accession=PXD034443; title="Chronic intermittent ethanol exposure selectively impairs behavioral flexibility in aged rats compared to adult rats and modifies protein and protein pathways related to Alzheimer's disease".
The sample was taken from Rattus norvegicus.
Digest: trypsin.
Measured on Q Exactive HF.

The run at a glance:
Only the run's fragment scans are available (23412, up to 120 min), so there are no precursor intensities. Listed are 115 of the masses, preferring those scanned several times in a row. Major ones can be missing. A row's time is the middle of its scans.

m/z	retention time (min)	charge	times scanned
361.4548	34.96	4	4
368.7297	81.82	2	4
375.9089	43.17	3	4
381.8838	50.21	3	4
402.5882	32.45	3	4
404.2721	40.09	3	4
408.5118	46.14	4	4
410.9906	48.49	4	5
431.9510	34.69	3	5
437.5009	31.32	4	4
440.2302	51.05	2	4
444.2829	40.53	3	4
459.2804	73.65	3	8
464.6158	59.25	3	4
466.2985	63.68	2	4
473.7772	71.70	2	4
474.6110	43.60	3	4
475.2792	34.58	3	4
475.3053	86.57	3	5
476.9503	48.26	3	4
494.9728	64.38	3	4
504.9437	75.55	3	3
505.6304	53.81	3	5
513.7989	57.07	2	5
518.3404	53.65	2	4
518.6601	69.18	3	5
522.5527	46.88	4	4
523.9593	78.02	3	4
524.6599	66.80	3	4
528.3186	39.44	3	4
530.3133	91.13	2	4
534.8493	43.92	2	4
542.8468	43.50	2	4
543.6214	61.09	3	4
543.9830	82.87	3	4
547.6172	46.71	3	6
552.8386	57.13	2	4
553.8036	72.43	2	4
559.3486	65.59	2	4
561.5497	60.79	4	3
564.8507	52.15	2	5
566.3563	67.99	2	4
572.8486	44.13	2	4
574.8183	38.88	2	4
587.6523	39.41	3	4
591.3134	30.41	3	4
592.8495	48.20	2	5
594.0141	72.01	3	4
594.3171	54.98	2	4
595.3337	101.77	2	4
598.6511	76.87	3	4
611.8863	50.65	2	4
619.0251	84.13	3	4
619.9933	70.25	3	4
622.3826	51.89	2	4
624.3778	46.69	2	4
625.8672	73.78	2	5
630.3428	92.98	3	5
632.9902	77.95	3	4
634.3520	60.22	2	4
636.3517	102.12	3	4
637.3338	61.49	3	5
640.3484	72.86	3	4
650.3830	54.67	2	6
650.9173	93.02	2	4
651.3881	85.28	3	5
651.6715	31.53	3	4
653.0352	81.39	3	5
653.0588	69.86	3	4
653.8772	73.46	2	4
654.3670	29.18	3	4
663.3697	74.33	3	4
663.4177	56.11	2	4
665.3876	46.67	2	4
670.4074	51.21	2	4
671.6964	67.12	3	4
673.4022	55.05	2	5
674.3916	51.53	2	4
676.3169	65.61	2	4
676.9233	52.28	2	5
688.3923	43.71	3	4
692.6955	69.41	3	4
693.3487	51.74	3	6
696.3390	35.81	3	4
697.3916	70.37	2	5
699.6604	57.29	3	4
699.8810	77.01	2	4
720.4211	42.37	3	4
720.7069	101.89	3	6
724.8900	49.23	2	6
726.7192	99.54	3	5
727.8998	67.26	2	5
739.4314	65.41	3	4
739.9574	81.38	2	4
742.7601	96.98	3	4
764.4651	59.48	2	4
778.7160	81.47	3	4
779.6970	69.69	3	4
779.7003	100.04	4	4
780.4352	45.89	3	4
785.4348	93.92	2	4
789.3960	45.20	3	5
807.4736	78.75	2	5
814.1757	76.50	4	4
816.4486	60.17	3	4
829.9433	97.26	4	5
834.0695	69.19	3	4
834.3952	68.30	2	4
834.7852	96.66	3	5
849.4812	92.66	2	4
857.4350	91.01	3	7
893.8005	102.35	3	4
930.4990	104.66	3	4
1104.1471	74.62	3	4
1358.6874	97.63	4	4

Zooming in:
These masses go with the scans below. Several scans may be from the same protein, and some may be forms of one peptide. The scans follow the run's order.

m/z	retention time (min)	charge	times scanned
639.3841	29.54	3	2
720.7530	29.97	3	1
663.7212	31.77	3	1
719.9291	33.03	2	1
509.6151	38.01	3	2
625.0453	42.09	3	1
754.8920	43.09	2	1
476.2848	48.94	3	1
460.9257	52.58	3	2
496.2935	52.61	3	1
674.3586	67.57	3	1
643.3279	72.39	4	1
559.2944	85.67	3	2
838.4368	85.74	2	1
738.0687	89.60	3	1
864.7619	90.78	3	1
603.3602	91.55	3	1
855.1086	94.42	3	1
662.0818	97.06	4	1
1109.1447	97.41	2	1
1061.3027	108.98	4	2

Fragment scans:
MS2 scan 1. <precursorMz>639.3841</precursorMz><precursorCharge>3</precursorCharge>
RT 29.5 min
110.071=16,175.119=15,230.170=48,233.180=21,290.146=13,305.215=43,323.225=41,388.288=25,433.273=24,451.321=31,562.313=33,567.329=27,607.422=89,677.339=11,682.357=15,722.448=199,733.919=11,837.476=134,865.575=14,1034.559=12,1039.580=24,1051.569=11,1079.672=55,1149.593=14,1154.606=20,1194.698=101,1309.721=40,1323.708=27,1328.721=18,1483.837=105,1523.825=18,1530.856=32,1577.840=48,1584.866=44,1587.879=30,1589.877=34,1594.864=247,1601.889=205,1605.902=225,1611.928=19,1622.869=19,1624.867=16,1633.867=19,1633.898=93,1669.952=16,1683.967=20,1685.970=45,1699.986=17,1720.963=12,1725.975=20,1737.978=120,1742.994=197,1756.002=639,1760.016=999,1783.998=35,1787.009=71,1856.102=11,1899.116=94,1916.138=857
Best match: (+304.21)-QK(+304.21)VDDDRK(+304.21), fairly confident, 90%
Peak labels:
451.321  y1
607.422  y2
722.448  y3
837.476  y4
1051.569  y6
433.273  b1
865.575  b2
1079.672  b4
1194.698  b5
1309.721  b6
1916.138  p
305.215  cleaved tag

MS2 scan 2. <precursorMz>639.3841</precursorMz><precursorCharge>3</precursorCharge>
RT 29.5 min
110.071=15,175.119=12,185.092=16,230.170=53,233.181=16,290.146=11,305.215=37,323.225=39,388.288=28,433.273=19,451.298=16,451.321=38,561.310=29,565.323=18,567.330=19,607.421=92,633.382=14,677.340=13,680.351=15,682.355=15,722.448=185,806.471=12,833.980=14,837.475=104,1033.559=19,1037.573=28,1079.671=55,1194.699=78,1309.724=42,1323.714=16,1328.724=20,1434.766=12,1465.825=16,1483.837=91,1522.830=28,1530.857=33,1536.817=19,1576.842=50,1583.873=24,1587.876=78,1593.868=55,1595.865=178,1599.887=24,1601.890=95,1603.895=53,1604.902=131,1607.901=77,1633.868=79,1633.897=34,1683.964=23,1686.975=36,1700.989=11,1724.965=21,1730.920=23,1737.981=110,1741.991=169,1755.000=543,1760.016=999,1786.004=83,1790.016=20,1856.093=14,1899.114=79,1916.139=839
Same precursor as scan 1 and at about the same time. Recurring here: scan 1's b1, b4, b5, b6, y1, y2, y3 and y4.
Best match: (+304.21)-QK(+304.21)VDDDRK(+304.21), fairly confident, 90%
Peak labels:
451.321  y1
607.421  y2
722.448  y3
837.475  y4
433.273  b1
1079.671  b4
1194.699  b5
1309.724  b6
1465.825  b7
1033.559  y6-18
633.382  p-18^3
1916.139  p
305.215  cleaved tag

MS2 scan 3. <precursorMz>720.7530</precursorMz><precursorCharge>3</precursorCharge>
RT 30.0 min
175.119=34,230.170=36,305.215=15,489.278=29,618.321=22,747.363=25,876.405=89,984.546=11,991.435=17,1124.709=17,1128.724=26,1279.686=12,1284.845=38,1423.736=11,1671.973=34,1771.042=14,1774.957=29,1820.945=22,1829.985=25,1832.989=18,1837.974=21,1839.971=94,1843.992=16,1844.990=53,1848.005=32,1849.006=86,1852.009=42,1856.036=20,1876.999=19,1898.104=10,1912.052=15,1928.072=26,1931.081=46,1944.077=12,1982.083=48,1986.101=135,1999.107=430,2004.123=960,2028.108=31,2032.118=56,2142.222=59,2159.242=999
Best match: (+304.21)-K(+304.21)K(+304.21)DEEEVQSR, fairly confident, 90%
Peak labels:
175.119  y1
489.278  y4
618.321  y5
747.363  y6
876.405  y7
991.435  y8
1423.736  y9
1284.845  b3
1671.973  b6
1771.042  b7
305.215  cleaved tag

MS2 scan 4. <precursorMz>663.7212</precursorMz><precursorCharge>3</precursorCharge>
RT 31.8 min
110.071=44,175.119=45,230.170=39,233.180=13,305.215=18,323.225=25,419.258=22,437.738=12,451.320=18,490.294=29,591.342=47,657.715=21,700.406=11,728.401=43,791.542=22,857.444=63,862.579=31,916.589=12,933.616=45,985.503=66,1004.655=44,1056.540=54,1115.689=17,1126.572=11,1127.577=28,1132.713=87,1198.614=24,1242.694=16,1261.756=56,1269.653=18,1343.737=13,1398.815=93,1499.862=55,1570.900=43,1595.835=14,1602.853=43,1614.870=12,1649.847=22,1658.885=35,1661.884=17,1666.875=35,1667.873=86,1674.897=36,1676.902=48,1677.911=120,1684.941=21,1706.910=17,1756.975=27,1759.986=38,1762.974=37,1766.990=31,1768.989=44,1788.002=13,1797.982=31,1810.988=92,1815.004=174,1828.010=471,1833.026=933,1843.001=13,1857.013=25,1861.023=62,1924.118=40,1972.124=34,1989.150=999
Best match: (+304.21)-NATHEQAAAALK(+304.21)R, confident, 99%
Peak labels:
175.119  y1
791.542  y4
862.579  y5
933.616  y6
1004.655  y7
1132.713  y8
1261.756  y9
1398.815  y10
1499.862  y11
1570.900  y12
419.258  b1
490.294  b2
591.342  b3
728.401  b4
857.444  b5
985.503  b6
1056.540  b7
1127.577  b8
1198.614  b9
1269.653  b10
916.589  y6-17
1115.689  y8-17
700.406  a4
657.715  p-18^3
1989.150  p
110.071  imm(H)
305.215  cleaved tag

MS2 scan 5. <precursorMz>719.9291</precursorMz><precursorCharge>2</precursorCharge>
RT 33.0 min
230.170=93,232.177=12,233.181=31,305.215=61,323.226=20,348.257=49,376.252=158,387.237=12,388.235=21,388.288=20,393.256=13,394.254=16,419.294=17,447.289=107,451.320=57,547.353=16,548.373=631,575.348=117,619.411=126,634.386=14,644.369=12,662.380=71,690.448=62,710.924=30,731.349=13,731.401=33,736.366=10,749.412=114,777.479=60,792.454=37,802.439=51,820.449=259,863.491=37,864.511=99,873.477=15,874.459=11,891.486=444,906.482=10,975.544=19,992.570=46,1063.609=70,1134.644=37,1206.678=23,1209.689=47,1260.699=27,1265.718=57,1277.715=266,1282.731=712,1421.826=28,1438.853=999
Best match: (+304.21)-AAQSSAAPK(+304.21), confident, 99%
Peak labels:
451.320  y1
548.373  y2
619.411  y3
690.448  y4
777.479  y5
864.511  y6
992.570  y7
1063.609  y8
376.252  b1
447.289  b2
575.348  b3
662.380  b4
749.412  b5
820.449  b6
891.486  b7
975.544  y7-17
644.369  b4-18
731.401  b5-18
802.439  b6-18
873.477  b7-18
874.459  b7-17
348.257  a1
419.294  a2
547.353  a3
634.386  a4
792.454  a6
863.491  a7
710.924  p-18^2
1438.853  p
305.215  cleaved tag

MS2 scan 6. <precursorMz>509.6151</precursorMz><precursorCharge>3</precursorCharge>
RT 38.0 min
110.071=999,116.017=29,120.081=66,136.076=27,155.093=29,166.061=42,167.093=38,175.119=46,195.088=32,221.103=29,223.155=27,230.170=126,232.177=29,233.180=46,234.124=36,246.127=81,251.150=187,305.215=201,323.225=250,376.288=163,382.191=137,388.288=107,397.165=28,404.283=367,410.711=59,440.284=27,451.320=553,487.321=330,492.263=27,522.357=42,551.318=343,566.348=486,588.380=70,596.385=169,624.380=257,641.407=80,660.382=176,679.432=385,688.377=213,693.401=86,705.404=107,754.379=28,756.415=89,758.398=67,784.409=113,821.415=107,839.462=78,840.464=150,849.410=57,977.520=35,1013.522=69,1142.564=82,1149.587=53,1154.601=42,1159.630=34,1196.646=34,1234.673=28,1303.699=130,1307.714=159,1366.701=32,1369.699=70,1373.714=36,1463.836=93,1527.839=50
Best match: (+304.21)-VM(+15.99)HC(+57.02)LDK(+304.21), confident, 99%
Peak labels:
451.320  y1
566.348  y2
679.432  y3
839.462  y4
404.283  b1
551.318  b2
688.377  b3
487.321  b2-64
624.380  b3-64
784.409  b4-64
376.288  a1
660.382  a3
110.071  imm(H)
305.215  cleaved tag

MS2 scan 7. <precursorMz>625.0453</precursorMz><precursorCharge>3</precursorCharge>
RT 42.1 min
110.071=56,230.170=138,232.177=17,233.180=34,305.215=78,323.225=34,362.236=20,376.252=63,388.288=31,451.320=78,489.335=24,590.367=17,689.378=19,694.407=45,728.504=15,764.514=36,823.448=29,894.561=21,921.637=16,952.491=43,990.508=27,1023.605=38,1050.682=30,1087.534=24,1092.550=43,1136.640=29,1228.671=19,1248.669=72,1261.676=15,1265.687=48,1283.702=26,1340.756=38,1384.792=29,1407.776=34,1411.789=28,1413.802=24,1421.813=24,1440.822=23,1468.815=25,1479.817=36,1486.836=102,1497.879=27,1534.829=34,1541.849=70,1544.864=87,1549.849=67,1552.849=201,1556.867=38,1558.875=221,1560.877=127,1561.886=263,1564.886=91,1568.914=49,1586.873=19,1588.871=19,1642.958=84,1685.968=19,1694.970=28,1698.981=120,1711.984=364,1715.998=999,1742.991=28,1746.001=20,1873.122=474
Best match: (+304.21)-ALK(+304.21)EENEK(+304.21), fairly confident, 90%
Peak labels:
451.320  y1
694.407  y3
823.448  y4
952.491  y5
1384.792  y6
1497.879  y7
376.252  b1
489.335  b2
921.637  b3
1050.682  b4
590.367  b5^2
1873.122  p
305.215  cleaved tag

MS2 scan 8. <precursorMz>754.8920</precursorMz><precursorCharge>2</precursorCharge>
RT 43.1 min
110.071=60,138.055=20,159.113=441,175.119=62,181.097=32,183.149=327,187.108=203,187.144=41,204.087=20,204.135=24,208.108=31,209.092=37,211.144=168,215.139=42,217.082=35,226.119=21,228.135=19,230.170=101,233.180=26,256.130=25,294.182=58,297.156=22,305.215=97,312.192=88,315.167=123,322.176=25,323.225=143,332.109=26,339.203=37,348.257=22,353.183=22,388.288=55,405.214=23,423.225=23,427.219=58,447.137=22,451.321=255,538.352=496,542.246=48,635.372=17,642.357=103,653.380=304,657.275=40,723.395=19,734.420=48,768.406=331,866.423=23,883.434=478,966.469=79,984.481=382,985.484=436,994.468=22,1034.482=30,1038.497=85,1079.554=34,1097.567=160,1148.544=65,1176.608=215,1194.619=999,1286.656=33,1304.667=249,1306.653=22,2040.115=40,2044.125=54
Best match: SVQPLTDDDSK(+304.21), confident, 99%
Peak labels:
451.321  y1
538.352  y2
653.380  y3
768.406  y4
883.434  y5
984.481  y6
1097.567  y7
1194.619  y8
187.108  b2
315.167  b3
635.372  y3-18
966.469  y6-18
1079.554  y7-18
1176.608  y8-18
1304.667  y9-18
297.156  b3-18
159.113  a2
183.149  int PL-28
187.144  int LT-28
211.144  int PL
215.139  int LT
217.082  int TD
226.119  int QP
228.135  int VQ
294.182  int PLT-18
312.192  int PLT
332.109  int TDD
339.203  int QPL
427.219  int PLTD
447.137  int TDDD
542.246  int PLTDD
657.275  int PLTDDD
305.215  cleaved tag
985.484  y6 iso1

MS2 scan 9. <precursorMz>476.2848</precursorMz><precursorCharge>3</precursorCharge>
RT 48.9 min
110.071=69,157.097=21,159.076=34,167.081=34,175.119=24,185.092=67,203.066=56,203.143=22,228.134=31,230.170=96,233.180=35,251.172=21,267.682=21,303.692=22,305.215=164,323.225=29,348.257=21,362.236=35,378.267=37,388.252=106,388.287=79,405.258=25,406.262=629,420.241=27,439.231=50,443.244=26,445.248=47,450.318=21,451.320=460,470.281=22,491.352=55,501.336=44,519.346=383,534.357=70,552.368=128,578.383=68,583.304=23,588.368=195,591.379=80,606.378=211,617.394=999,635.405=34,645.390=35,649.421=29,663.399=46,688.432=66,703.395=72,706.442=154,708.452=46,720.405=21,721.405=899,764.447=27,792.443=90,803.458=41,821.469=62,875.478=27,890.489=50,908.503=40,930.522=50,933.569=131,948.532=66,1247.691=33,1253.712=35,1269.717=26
Best match: (+304.21)-GTTVTPDK(+304.21), fairly confident, 90%
Peak labels:
451.320  y1
362.236  b1
663.399  b4
764.447  b5
645.390  b4-18
635.405  a4
470.281  p-18^3
305.215  cleaved tag

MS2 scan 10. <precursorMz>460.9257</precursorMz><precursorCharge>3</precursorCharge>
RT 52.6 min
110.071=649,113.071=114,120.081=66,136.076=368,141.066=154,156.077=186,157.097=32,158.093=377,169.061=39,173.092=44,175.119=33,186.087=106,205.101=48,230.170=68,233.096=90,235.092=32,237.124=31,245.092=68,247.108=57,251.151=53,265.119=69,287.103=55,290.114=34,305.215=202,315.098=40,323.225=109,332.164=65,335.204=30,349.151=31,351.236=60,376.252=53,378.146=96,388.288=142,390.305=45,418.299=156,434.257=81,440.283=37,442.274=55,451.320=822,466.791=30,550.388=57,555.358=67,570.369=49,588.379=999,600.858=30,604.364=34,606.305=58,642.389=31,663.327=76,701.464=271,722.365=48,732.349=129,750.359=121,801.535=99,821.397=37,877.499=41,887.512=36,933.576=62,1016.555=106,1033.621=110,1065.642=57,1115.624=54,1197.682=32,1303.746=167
Best match: NAYTMVLHK(+304.21), fairly confident, 95%
Peak labels:
451.320  y1
588.379  y2
701.464  y3
351.236  y3^2
186.087  b2
349.151  b3
570.369  y2-18
169.061  b2-17
158.093  a2
205.101  int TM-28
233.096  int TM
237.124  int YT-28
247.108  int YT-18
251.151  int LH
265.119  int YT
332.164  int TMV
110.071  imm(H)
136.076  imm(Y)
305.215  cleaved tag

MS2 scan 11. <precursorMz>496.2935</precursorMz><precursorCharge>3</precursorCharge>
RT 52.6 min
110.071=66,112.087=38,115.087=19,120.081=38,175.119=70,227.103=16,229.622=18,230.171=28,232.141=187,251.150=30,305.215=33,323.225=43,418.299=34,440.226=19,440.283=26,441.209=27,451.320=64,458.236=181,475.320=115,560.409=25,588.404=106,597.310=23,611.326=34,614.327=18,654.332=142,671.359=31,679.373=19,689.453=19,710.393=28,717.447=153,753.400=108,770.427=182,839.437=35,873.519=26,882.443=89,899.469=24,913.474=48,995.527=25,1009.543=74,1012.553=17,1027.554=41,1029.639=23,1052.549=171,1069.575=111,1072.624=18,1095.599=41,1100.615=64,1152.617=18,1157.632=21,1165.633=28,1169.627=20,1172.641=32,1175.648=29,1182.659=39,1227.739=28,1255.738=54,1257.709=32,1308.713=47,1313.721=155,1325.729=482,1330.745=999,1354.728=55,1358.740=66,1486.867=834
Best match: (+304.21)-LGLEVGRPEGR, confident, 99%
Peak labels:
175.119  y1
232.141  y2
458.236  y4
229.622  y4^2
671.359  y6
770.427  y7
899.469  y8
1012.553  y9
1069.575  y10
418.299  b1
475.320  b2
588.404  b3
717.447  b4
1029.639  b7
1255.738  b9
440.226  y4-18
441.209  y4-17
597.310  y5-17
654.332  y6-17
753.400  y7-17
882.443  y8-17
995.527  y9-17
1052.549  y10-17
560.409  a3
689.453  a4
1227.739  a9
1486.867  p
112.087  imm(R-17)
305.215  cleaved tag

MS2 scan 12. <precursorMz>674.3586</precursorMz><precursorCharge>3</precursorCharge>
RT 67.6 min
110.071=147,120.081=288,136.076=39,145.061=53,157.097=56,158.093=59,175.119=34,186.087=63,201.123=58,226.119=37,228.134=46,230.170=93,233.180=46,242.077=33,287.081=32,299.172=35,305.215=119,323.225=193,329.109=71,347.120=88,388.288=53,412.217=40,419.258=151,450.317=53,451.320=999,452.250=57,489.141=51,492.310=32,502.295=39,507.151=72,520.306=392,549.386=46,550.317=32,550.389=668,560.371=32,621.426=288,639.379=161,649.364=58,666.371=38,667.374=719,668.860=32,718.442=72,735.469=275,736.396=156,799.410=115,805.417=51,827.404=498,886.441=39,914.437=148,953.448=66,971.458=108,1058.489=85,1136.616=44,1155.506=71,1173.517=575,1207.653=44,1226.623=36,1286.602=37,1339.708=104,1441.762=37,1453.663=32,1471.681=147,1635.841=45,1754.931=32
Best match: (+304.21)-NTFC(+57.02)SGSDLNAVK(+304.21), confident, 99%
Peak labels:
451.320  y1
550.389  y2
621.426  y3
735.469  y4
419.258  b1
520.306  b2
667.374  b3
827.404  b4
914.437  b5
971.458  b6
1058.489  b7
1173.517  b8
1286.602  b9
1471.681  b11
718.442  y4-17
502.295  b2-18
649.364  b3-18
953.448  b6-18
1155.506  b8-18
1453.663  b11-18
492.310  a2
639.379  a3
799.410  a4
886.441  a5
145.061  int SG
158.093  int NA-28
186.087  int NA
228.134  int LN
299.172  int LNA
347.120  int SGSD
120.081  imm(F)
305.215  cleaved tag

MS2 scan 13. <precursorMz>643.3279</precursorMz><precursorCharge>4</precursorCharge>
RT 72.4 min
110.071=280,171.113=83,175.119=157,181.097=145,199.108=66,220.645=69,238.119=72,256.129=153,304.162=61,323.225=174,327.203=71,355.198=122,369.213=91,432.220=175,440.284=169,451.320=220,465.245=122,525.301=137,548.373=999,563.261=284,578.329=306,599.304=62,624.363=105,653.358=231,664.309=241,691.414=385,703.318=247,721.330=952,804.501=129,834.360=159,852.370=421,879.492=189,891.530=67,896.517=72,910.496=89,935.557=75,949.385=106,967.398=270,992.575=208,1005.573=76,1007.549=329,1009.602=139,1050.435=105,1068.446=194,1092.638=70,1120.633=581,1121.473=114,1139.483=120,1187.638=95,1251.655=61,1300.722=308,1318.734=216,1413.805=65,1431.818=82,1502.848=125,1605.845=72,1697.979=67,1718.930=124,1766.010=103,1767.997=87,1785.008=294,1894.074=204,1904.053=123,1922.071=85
Best match: (+304.21)-IPSAVGYQPTLATDMGTMQER, confident, 98%
Peak labels:
175.119  y1
304.162  y2
432.220  y3
563.261  y4
664.309  y5
721.330  y6
852.370  y7
967.398  y8
1068.446  y9
1139.483  y10
992.575  b7
1120.633  b8
1318.734  b10
1431.818  b11
1502.848  b12
1718.930  b14
703.318  y6-18
834.360  y7-18
949.385  y8-18
1050.435  y9-18
1121.473  y10-18
1300.722  b10-18
1413.805  b11-18
1092.638  a8
171.113  int AV
181.097  int PT-18
199.108  int PT
238.119  int PSA-18
256.129  int PSA
355.198  int PSAV
599.304  int PTLATD

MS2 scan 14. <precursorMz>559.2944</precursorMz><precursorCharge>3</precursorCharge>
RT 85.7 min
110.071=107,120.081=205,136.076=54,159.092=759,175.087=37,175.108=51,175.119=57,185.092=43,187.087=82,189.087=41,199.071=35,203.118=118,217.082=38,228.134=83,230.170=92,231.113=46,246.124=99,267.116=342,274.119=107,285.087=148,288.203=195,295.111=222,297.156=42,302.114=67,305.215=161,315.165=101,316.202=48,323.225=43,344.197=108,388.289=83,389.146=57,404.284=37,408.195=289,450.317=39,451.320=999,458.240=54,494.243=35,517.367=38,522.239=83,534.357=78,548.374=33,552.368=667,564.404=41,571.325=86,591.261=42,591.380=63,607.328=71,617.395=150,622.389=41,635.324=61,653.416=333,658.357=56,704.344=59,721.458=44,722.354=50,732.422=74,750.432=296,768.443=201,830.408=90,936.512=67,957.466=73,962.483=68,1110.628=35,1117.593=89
Best match: M(+15.99)FIGGLSWDTTK(+304.21), confident, 99%
Peak labels:
451.320  y1
552.368  y2
653.416  y3
768.443  y4
295.111  b2
408.195  b3
522.239  b5
635.324  b6
722.354  b7
534.357  y2-18
750.432  y4-18
936.512  y5-18
231.113  b2-64
344.197  b3-64
458.240  b5-64
571.325  b6-64
658.357  b7-64
704.344  b7-18
267.116  a2
494.243  a5
607.328  a6
189.087  int DT-28
199.071  int DT-18
217.082  int DT
228.134  int IGG
246.124  int SW-28
274.119  int SW
302.114  int WD
315.165  int GGLS
389.146  int SWD
120.081  imm(F)
159.092  imm(W)
305.215  cleaved tag

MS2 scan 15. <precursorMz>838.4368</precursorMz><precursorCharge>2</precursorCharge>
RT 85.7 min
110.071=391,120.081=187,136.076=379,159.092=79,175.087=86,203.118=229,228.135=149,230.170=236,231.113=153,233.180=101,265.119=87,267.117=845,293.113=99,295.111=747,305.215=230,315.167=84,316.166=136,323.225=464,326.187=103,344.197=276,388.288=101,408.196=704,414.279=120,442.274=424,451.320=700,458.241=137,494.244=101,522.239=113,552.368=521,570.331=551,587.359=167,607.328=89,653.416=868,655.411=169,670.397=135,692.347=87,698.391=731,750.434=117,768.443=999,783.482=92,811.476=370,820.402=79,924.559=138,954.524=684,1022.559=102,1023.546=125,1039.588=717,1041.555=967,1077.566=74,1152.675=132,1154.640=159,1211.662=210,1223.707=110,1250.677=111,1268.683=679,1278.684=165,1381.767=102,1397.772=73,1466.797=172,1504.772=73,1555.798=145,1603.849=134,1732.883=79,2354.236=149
Same neutral mass as scan 14, at another charge and at about the same time. The peaks in common include that scan's b2, b3, b5, y1, y2, y3 and y4.
Best match: M(+15.99)FIGGLSWDTTK(+304.21), confident, 99%
Peak labels:
451.320  y1
552.368  y2
653.416  y3
768.443  y4
954.524  y5
1041.555  y6
1154.640  y7
1211.662  y8
1268.683  y9
1381.767  y10
295.111  b2
408.196  b3
522.239  b5
750.434  y4-18
1023.546  y6-18
1250.677  y9-18
231.113  b2-64
344.197  b3-64
458.241  b5-64
267.117  a2
494.244  a5
228.135  int IGG
315.167  int GGLS
120.081  imm(F)
159.092  imm(W)
305.215  cleaved tag

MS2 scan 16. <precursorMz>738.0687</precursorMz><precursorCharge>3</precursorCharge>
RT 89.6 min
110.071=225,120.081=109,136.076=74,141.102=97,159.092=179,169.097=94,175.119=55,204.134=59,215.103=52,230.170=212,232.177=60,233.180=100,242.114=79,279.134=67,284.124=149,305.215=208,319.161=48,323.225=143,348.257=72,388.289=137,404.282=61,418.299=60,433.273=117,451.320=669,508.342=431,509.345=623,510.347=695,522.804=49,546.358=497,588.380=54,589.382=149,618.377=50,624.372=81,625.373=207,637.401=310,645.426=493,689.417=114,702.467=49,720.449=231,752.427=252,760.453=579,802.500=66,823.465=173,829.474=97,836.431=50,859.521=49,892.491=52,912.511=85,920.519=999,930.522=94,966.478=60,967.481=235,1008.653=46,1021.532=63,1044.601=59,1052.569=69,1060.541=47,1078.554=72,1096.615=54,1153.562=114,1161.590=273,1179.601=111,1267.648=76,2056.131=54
Best match: (+304.21)-GALVDC(+57.02)TGTLPADWK(+304.21), confident, 99%
Peak labels:
451.320  y1
637.401  y2
752.427  y3
823.465  y4
920.519  y5
433.273  b2
546.358  b3
645.426  b4
760.453  b5
1021.532  b7
1078.554  b8
1179.601  b9
1060.541  b8-18
1161.590  b9-18
141.102  int PA-28
169.097  int PA
215.103  int VD
284.124  int PAD
159.092  imm(W)
305.215  cleaved tag

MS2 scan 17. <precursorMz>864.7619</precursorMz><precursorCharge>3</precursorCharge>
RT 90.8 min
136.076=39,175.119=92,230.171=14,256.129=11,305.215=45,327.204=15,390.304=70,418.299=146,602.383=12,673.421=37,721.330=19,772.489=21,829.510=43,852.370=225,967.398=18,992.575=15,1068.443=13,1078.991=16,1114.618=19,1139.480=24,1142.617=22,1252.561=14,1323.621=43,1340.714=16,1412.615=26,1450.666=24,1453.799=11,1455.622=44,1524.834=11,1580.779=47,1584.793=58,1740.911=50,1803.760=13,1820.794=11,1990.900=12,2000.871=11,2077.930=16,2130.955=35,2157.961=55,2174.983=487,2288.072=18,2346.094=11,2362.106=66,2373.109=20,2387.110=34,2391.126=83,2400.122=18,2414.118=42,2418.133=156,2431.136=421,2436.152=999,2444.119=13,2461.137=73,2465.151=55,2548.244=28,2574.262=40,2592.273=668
Best match: no peptide assigned

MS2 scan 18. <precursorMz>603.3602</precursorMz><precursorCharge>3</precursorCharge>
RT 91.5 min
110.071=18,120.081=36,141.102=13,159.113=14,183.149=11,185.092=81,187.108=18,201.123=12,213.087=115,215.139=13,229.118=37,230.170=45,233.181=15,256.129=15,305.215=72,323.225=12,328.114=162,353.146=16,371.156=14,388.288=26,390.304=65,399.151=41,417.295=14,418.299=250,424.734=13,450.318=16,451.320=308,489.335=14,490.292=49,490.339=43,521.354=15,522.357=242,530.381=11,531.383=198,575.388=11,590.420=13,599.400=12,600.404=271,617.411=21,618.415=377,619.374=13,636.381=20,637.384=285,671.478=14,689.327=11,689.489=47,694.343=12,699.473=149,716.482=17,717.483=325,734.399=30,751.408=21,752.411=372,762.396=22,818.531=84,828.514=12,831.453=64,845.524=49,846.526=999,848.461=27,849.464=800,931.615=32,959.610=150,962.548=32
Best match: (+304.21)-IISVELPDDAK(+304.21), confident, 99%
Peak labels:
451.320  y1
522.357  y2
637.384  y3
752.411  y4
849.464  y5
962.548  y6
418.299  b1
531.383  b2
618.415  b3
717.483  b4
846.526  b5
959.610  b6
619.374  y3-18
734.399  y4-18
831.453  y5-18
600.404  b3-18
699.473  b4-18
828.514  b5-18
390.304  a1
590.420  a3
689.489  a4
818.531  a5
931.615  a6
159.113  int SV-28
185.092  int PD-28
187.108  int SV
201.123  int IS
213.087  int PD
229.118  int VE
328.114  int PDD
399.151  int PDDA
305.215  cleaved tag

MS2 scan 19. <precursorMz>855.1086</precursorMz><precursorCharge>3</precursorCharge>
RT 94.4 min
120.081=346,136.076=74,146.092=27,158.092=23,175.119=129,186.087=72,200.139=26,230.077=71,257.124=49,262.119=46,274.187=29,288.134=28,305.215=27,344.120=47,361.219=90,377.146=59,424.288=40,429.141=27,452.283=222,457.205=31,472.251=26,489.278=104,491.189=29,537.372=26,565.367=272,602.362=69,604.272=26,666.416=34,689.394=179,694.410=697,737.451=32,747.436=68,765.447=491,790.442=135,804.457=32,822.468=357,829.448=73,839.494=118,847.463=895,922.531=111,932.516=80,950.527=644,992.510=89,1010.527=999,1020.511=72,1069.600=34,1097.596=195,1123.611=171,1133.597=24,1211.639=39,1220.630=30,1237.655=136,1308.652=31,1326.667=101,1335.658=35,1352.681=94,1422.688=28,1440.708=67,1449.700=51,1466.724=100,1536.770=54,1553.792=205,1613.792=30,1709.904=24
Best match: (+304.21)-FIEAGQFNDNLYGTSIQSVR, confident, 99%
Peak labels:
175.119  y1
274.187  y2
361.219  y3
489.278  y4
602.362  y5
689.394  y6
790.442  y7
847.463  y8
1010.527  y9
1123.611  y10
1237.655  y11
1352.681  y12
1466.724  y13
1613.792  y14
452.283  b1
565.367  b2
694.410  b3
765.447  b4
822.468  b5
950.527  b6
1097.596  b7
1211.639  b8
1326.667  b9
1440.708  b10
1553.792  b11
158.092  y1-17
472.251  y4-17
829.448  y8-18
992.510  y9-18
1220.630  y11-17
1335.658  y12-17
1449.700  y13-17
747.436  b4-18
804.457  b5-18
932.516  b6-18
1308.652  b9-18
1422.688  b10-18
1536.770  b11-17
424.288  a1
537.372  a2
666.416  a3
737.451  a4
922.531  a6
1069.600  a7
186.087  int GQ
230.077  int ND
257.124  int AGQ
262.119  int FN
344.120  int NDN
377.146  int FND
457.205  int NDNL
491.189  int FNDN
120.081  imm(F)
136.076  imm(Y)
305.215  cleaved tag

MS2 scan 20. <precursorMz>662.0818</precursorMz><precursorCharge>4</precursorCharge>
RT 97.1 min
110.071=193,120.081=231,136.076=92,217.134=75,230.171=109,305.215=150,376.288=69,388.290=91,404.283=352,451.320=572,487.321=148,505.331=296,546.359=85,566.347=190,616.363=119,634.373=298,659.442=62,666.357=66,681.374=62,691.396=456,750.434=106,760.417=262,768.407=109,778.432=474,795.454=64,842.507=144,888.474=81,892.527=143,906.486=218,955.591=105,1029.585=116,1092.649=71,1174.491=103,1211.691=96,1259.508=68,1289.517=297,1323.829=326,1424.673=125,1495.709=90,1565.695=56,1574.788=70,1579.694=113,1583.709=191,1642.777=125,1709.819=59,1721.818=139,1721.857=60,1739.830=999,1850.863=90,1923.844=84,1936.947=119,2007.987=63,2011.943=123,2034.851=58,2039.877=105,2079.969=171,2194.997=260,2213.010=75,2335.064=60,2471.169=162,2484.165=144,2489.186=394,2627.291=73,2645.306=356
Best match: not identified

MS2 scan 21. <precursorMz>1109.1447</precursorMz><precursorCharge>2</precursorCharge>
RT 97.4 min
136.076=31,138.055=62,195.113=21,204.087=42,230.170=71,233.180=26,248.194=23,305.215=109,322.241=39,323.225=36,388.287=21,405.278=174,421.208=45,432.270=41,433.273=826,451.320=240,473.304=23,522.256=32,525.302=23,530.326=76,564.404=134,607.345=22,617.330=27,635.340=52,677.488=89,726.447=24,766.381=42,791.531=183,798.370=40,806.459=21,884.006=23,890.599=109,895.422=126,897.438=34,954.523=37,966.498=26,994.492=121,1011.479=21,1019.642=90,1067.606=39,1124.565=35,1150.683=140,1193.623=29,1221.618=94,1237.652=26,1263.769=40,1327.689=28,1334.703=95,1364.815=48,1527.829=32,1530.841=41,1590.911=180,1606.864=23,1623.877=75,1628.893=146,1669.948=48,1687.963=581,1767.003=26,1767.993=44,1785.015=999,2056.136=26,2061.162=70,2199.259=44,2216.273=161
Best match: (+304.21)-QPPPETIMEVNLLK(+304.21), confident, 99%
Peak labels:
451.320  y1
564.404  y2
677.488  y3
791.531  y4
890.599  y5
1019.642  y6
1150.683  y7
1263.769  y8
1364.815  y9
1590.911  y11
1687.963  y12
1785.015  y13
433.273  b1
530.326  b2
954.523  b6
1067.606  b7
1327.689  b9
1669.948  y12-18
1767.993  y13-17
884.006  y13-18^2
405.278  a1
195.113  int PP
421.208  int PPPE
522.256  int PPPET
635.340  int PPPETI
305.215  cleaved tag

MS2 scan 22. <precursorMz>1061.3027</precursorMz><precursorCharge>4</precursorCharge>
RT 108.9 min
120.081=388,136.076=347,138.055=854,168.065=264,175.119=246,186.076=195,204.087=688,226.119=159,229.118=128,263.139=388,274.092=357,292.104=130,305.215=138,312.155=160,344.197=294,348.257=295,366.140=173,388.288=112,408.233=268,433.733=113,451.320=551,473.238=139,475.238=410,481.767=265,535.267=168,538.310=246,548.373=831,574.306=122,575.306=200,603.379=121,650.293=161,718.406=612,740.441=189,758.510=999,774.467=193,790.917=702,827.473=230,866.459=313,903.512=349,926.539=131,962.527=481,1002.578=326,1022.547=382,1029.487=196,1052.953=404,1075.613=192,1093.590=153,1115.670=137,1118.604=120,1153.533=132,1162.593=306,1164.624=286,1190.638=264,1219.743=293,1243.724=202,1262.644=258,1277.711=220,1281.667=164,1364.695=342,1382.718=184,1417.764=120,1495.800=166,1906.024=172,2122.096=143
Best match: (+304.21)-IGLADEVLQPSDEATALEQAQEWLEQFVSGPAQVIR, fairly confident, 90%
Peak labels:
175.119  y1
740.441  y7
827.473  y8
926.539  y9
774.467  b5
903.512  b6
1002.578  b7
1115.670  b8
1243.724  b9
120.081  imm(F)
305.215  cleaved tag

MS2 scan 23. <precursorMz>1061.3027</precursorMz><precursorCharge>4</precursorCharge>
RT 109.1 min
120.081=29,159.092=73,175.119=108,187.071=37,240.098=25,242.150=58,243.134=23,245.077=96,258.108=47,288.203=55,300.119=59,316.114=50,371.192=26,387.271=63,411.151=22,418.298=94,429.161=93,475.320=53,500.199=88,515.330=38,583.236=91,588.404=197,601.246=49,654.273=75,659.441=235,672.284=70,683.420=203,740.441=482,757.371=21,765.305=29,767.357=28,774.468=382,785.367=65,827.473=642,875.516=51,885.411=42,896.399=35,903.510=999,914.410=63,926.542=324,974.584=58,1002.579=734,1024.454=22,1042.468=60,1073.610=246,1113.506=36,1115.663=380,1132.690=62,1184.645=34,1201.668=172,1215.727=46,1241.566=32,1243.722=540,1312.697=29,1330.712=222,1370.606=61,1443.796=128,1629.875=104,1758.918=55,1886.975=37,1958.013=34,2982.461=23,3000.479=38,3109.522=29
Same precursor as scan 22 and at about the same time. The peaks in common include scan 22's b6, b7, b8, b9, y1, y7, y8 and y9.
Best match: (+304.21)-IGLADEVLQPSDEATALEQAQEWLEQFVSGPAQVIR, confident, 99%
Peak labels:
175.119  y1
288.203  y2
387.271  y3
515.330  y4
683.420  y6
740.441  y7
827.473  y8
926.542  y9
1073.610  y10
1201.668  y11
1330.712  y12
1443.796  y13
1629.875  y14
1758.918  y15
1886.975  y16
1958.013  y17
418.298  b1
475.320  b2
588.404  b3
659.441  b4
774.468  b5
903.510  b6
1002.579  b7
1115.663  b8
1243.722  b9
1184.645  y11-17
1312.697  y12-18
2982.461  y27-17
3109.522  y28-18
875.516  a6
974.584  a7
1215.727  a9
187.071  int AD
240.098  int EQ-18
242.150  int LQ
243.134  int LE
245.077  int DE
258.108  int EQ
300.119  int PSD
316.114  int ADE
371.192  int LEQ
429.161  int PSDE
500.199  int PSDEA
601.246  int PSDEAT
120.081  imm(F)
159.092  imm(W)

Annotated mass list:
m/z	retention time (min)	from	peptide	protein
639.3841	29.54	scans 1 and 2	(+304.21)-QK(+304.21)VDDDRK(+304.21)	Cul3
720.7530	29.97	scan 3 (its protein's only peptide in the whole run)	(+304.21)-K(+304.21)K(+304.21)DEEEVQSR	Trpm3 (rests on one peptide)
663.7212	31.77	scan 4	(+304.21)-NATHEQAAAALK(+304.21)R	Dlg3
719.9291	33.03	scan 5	(+304.21)-AAQSSAAPK(+304.21)	Atp5f1b
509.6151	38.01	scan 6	(+304.21)-VM(+15.99)HC(+57.02)LDK(+304.21)	Cul3
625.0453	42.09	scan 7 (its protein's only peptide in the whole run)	(+304.21)-ALK(+304.21)EENEK(+304.21)	Cgnl1 (rests on one peptide)
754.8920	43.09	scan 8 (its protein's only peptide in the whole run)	SVQPLTDDDSK(+304.21)	Pde1b (rests on one peptide)
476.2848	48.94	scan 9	(+304.21)-GTTVTPDK(+304.21)	Adrm1
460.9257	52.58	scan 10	NAYTMVLHK(+304.21)	Cul3
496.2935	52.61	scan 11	(+304.21)-LGLEVGRPEGR	Cspg4
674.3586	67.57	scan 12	(+304.21)-NTFC(+57.02)SGSDLNAVK(+304.21)	Echdc1
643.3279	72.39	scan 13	(+304.21)-IPSAVGYQPTLATDMGTMQER	Atp5f1b
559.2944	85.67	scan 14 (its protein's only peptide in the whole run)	M(+15.99)FIGGLSWDTTK(+304.21)	Hnrnpd (rests on one peptide)
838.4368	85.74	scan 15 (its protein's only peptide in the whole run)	M(+15.99)FIGGLSWDTTK(+304.21)	Hnrnpd (rests on one peptide)
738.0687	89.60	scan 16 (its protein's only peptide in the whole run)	(+304.21)-GALVDC(+57.02)TGTLPADWK(+304.21)	Megf10 (rests on one peptide)
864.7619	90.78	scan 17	not assigned	-
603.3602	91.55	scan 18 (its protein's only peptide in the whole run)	(+304.21)-IISVELPDDAK(+304.21)	Reln (rests on one peptide)
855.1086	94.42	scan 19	(+304.21)-FIEAGQFNDNLYGTSIQSVR	Dlg3
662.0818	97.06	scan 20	not assigned	-
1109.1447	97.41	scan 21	(+304.21)-QPPPETIMEVNLLK(+304.21)	Dlg3
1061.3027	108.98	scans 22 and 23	(+304.21)-IGLADEVLQPSDEATALEQAQEWLEQFVSGPAQVIR	Echdc1

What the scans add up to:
- Scans 1, 2, 6 and 10: 3 peptides of Cullin-3 (Cul3, B5DF89). These scans cover residues 60-68, 248-254 and 693-700 of its 768 residues.
- Scans 4, 19 and 21: 3 peptides of Disks large homolog 3 (Dlg3, Q62936). These scans cover residues 236-249, 460-472 and 723-742 of its 849 residues.
- Scans 5 and 13: 2 peptides of ATP synthase F(1) complex catalytic subunit beta, mitochondrial (Atp5f1b, P10719). These scans cover residues 47-55 and 325-345 of its 529 residues.
- Scans 12, 22 and 23: 2 peptides of Ethylmalonyl-CoA decarboxylase (Echdc1, Q6AYG5). These scans cover residues 101-113 and 218-253 of its 299 residues.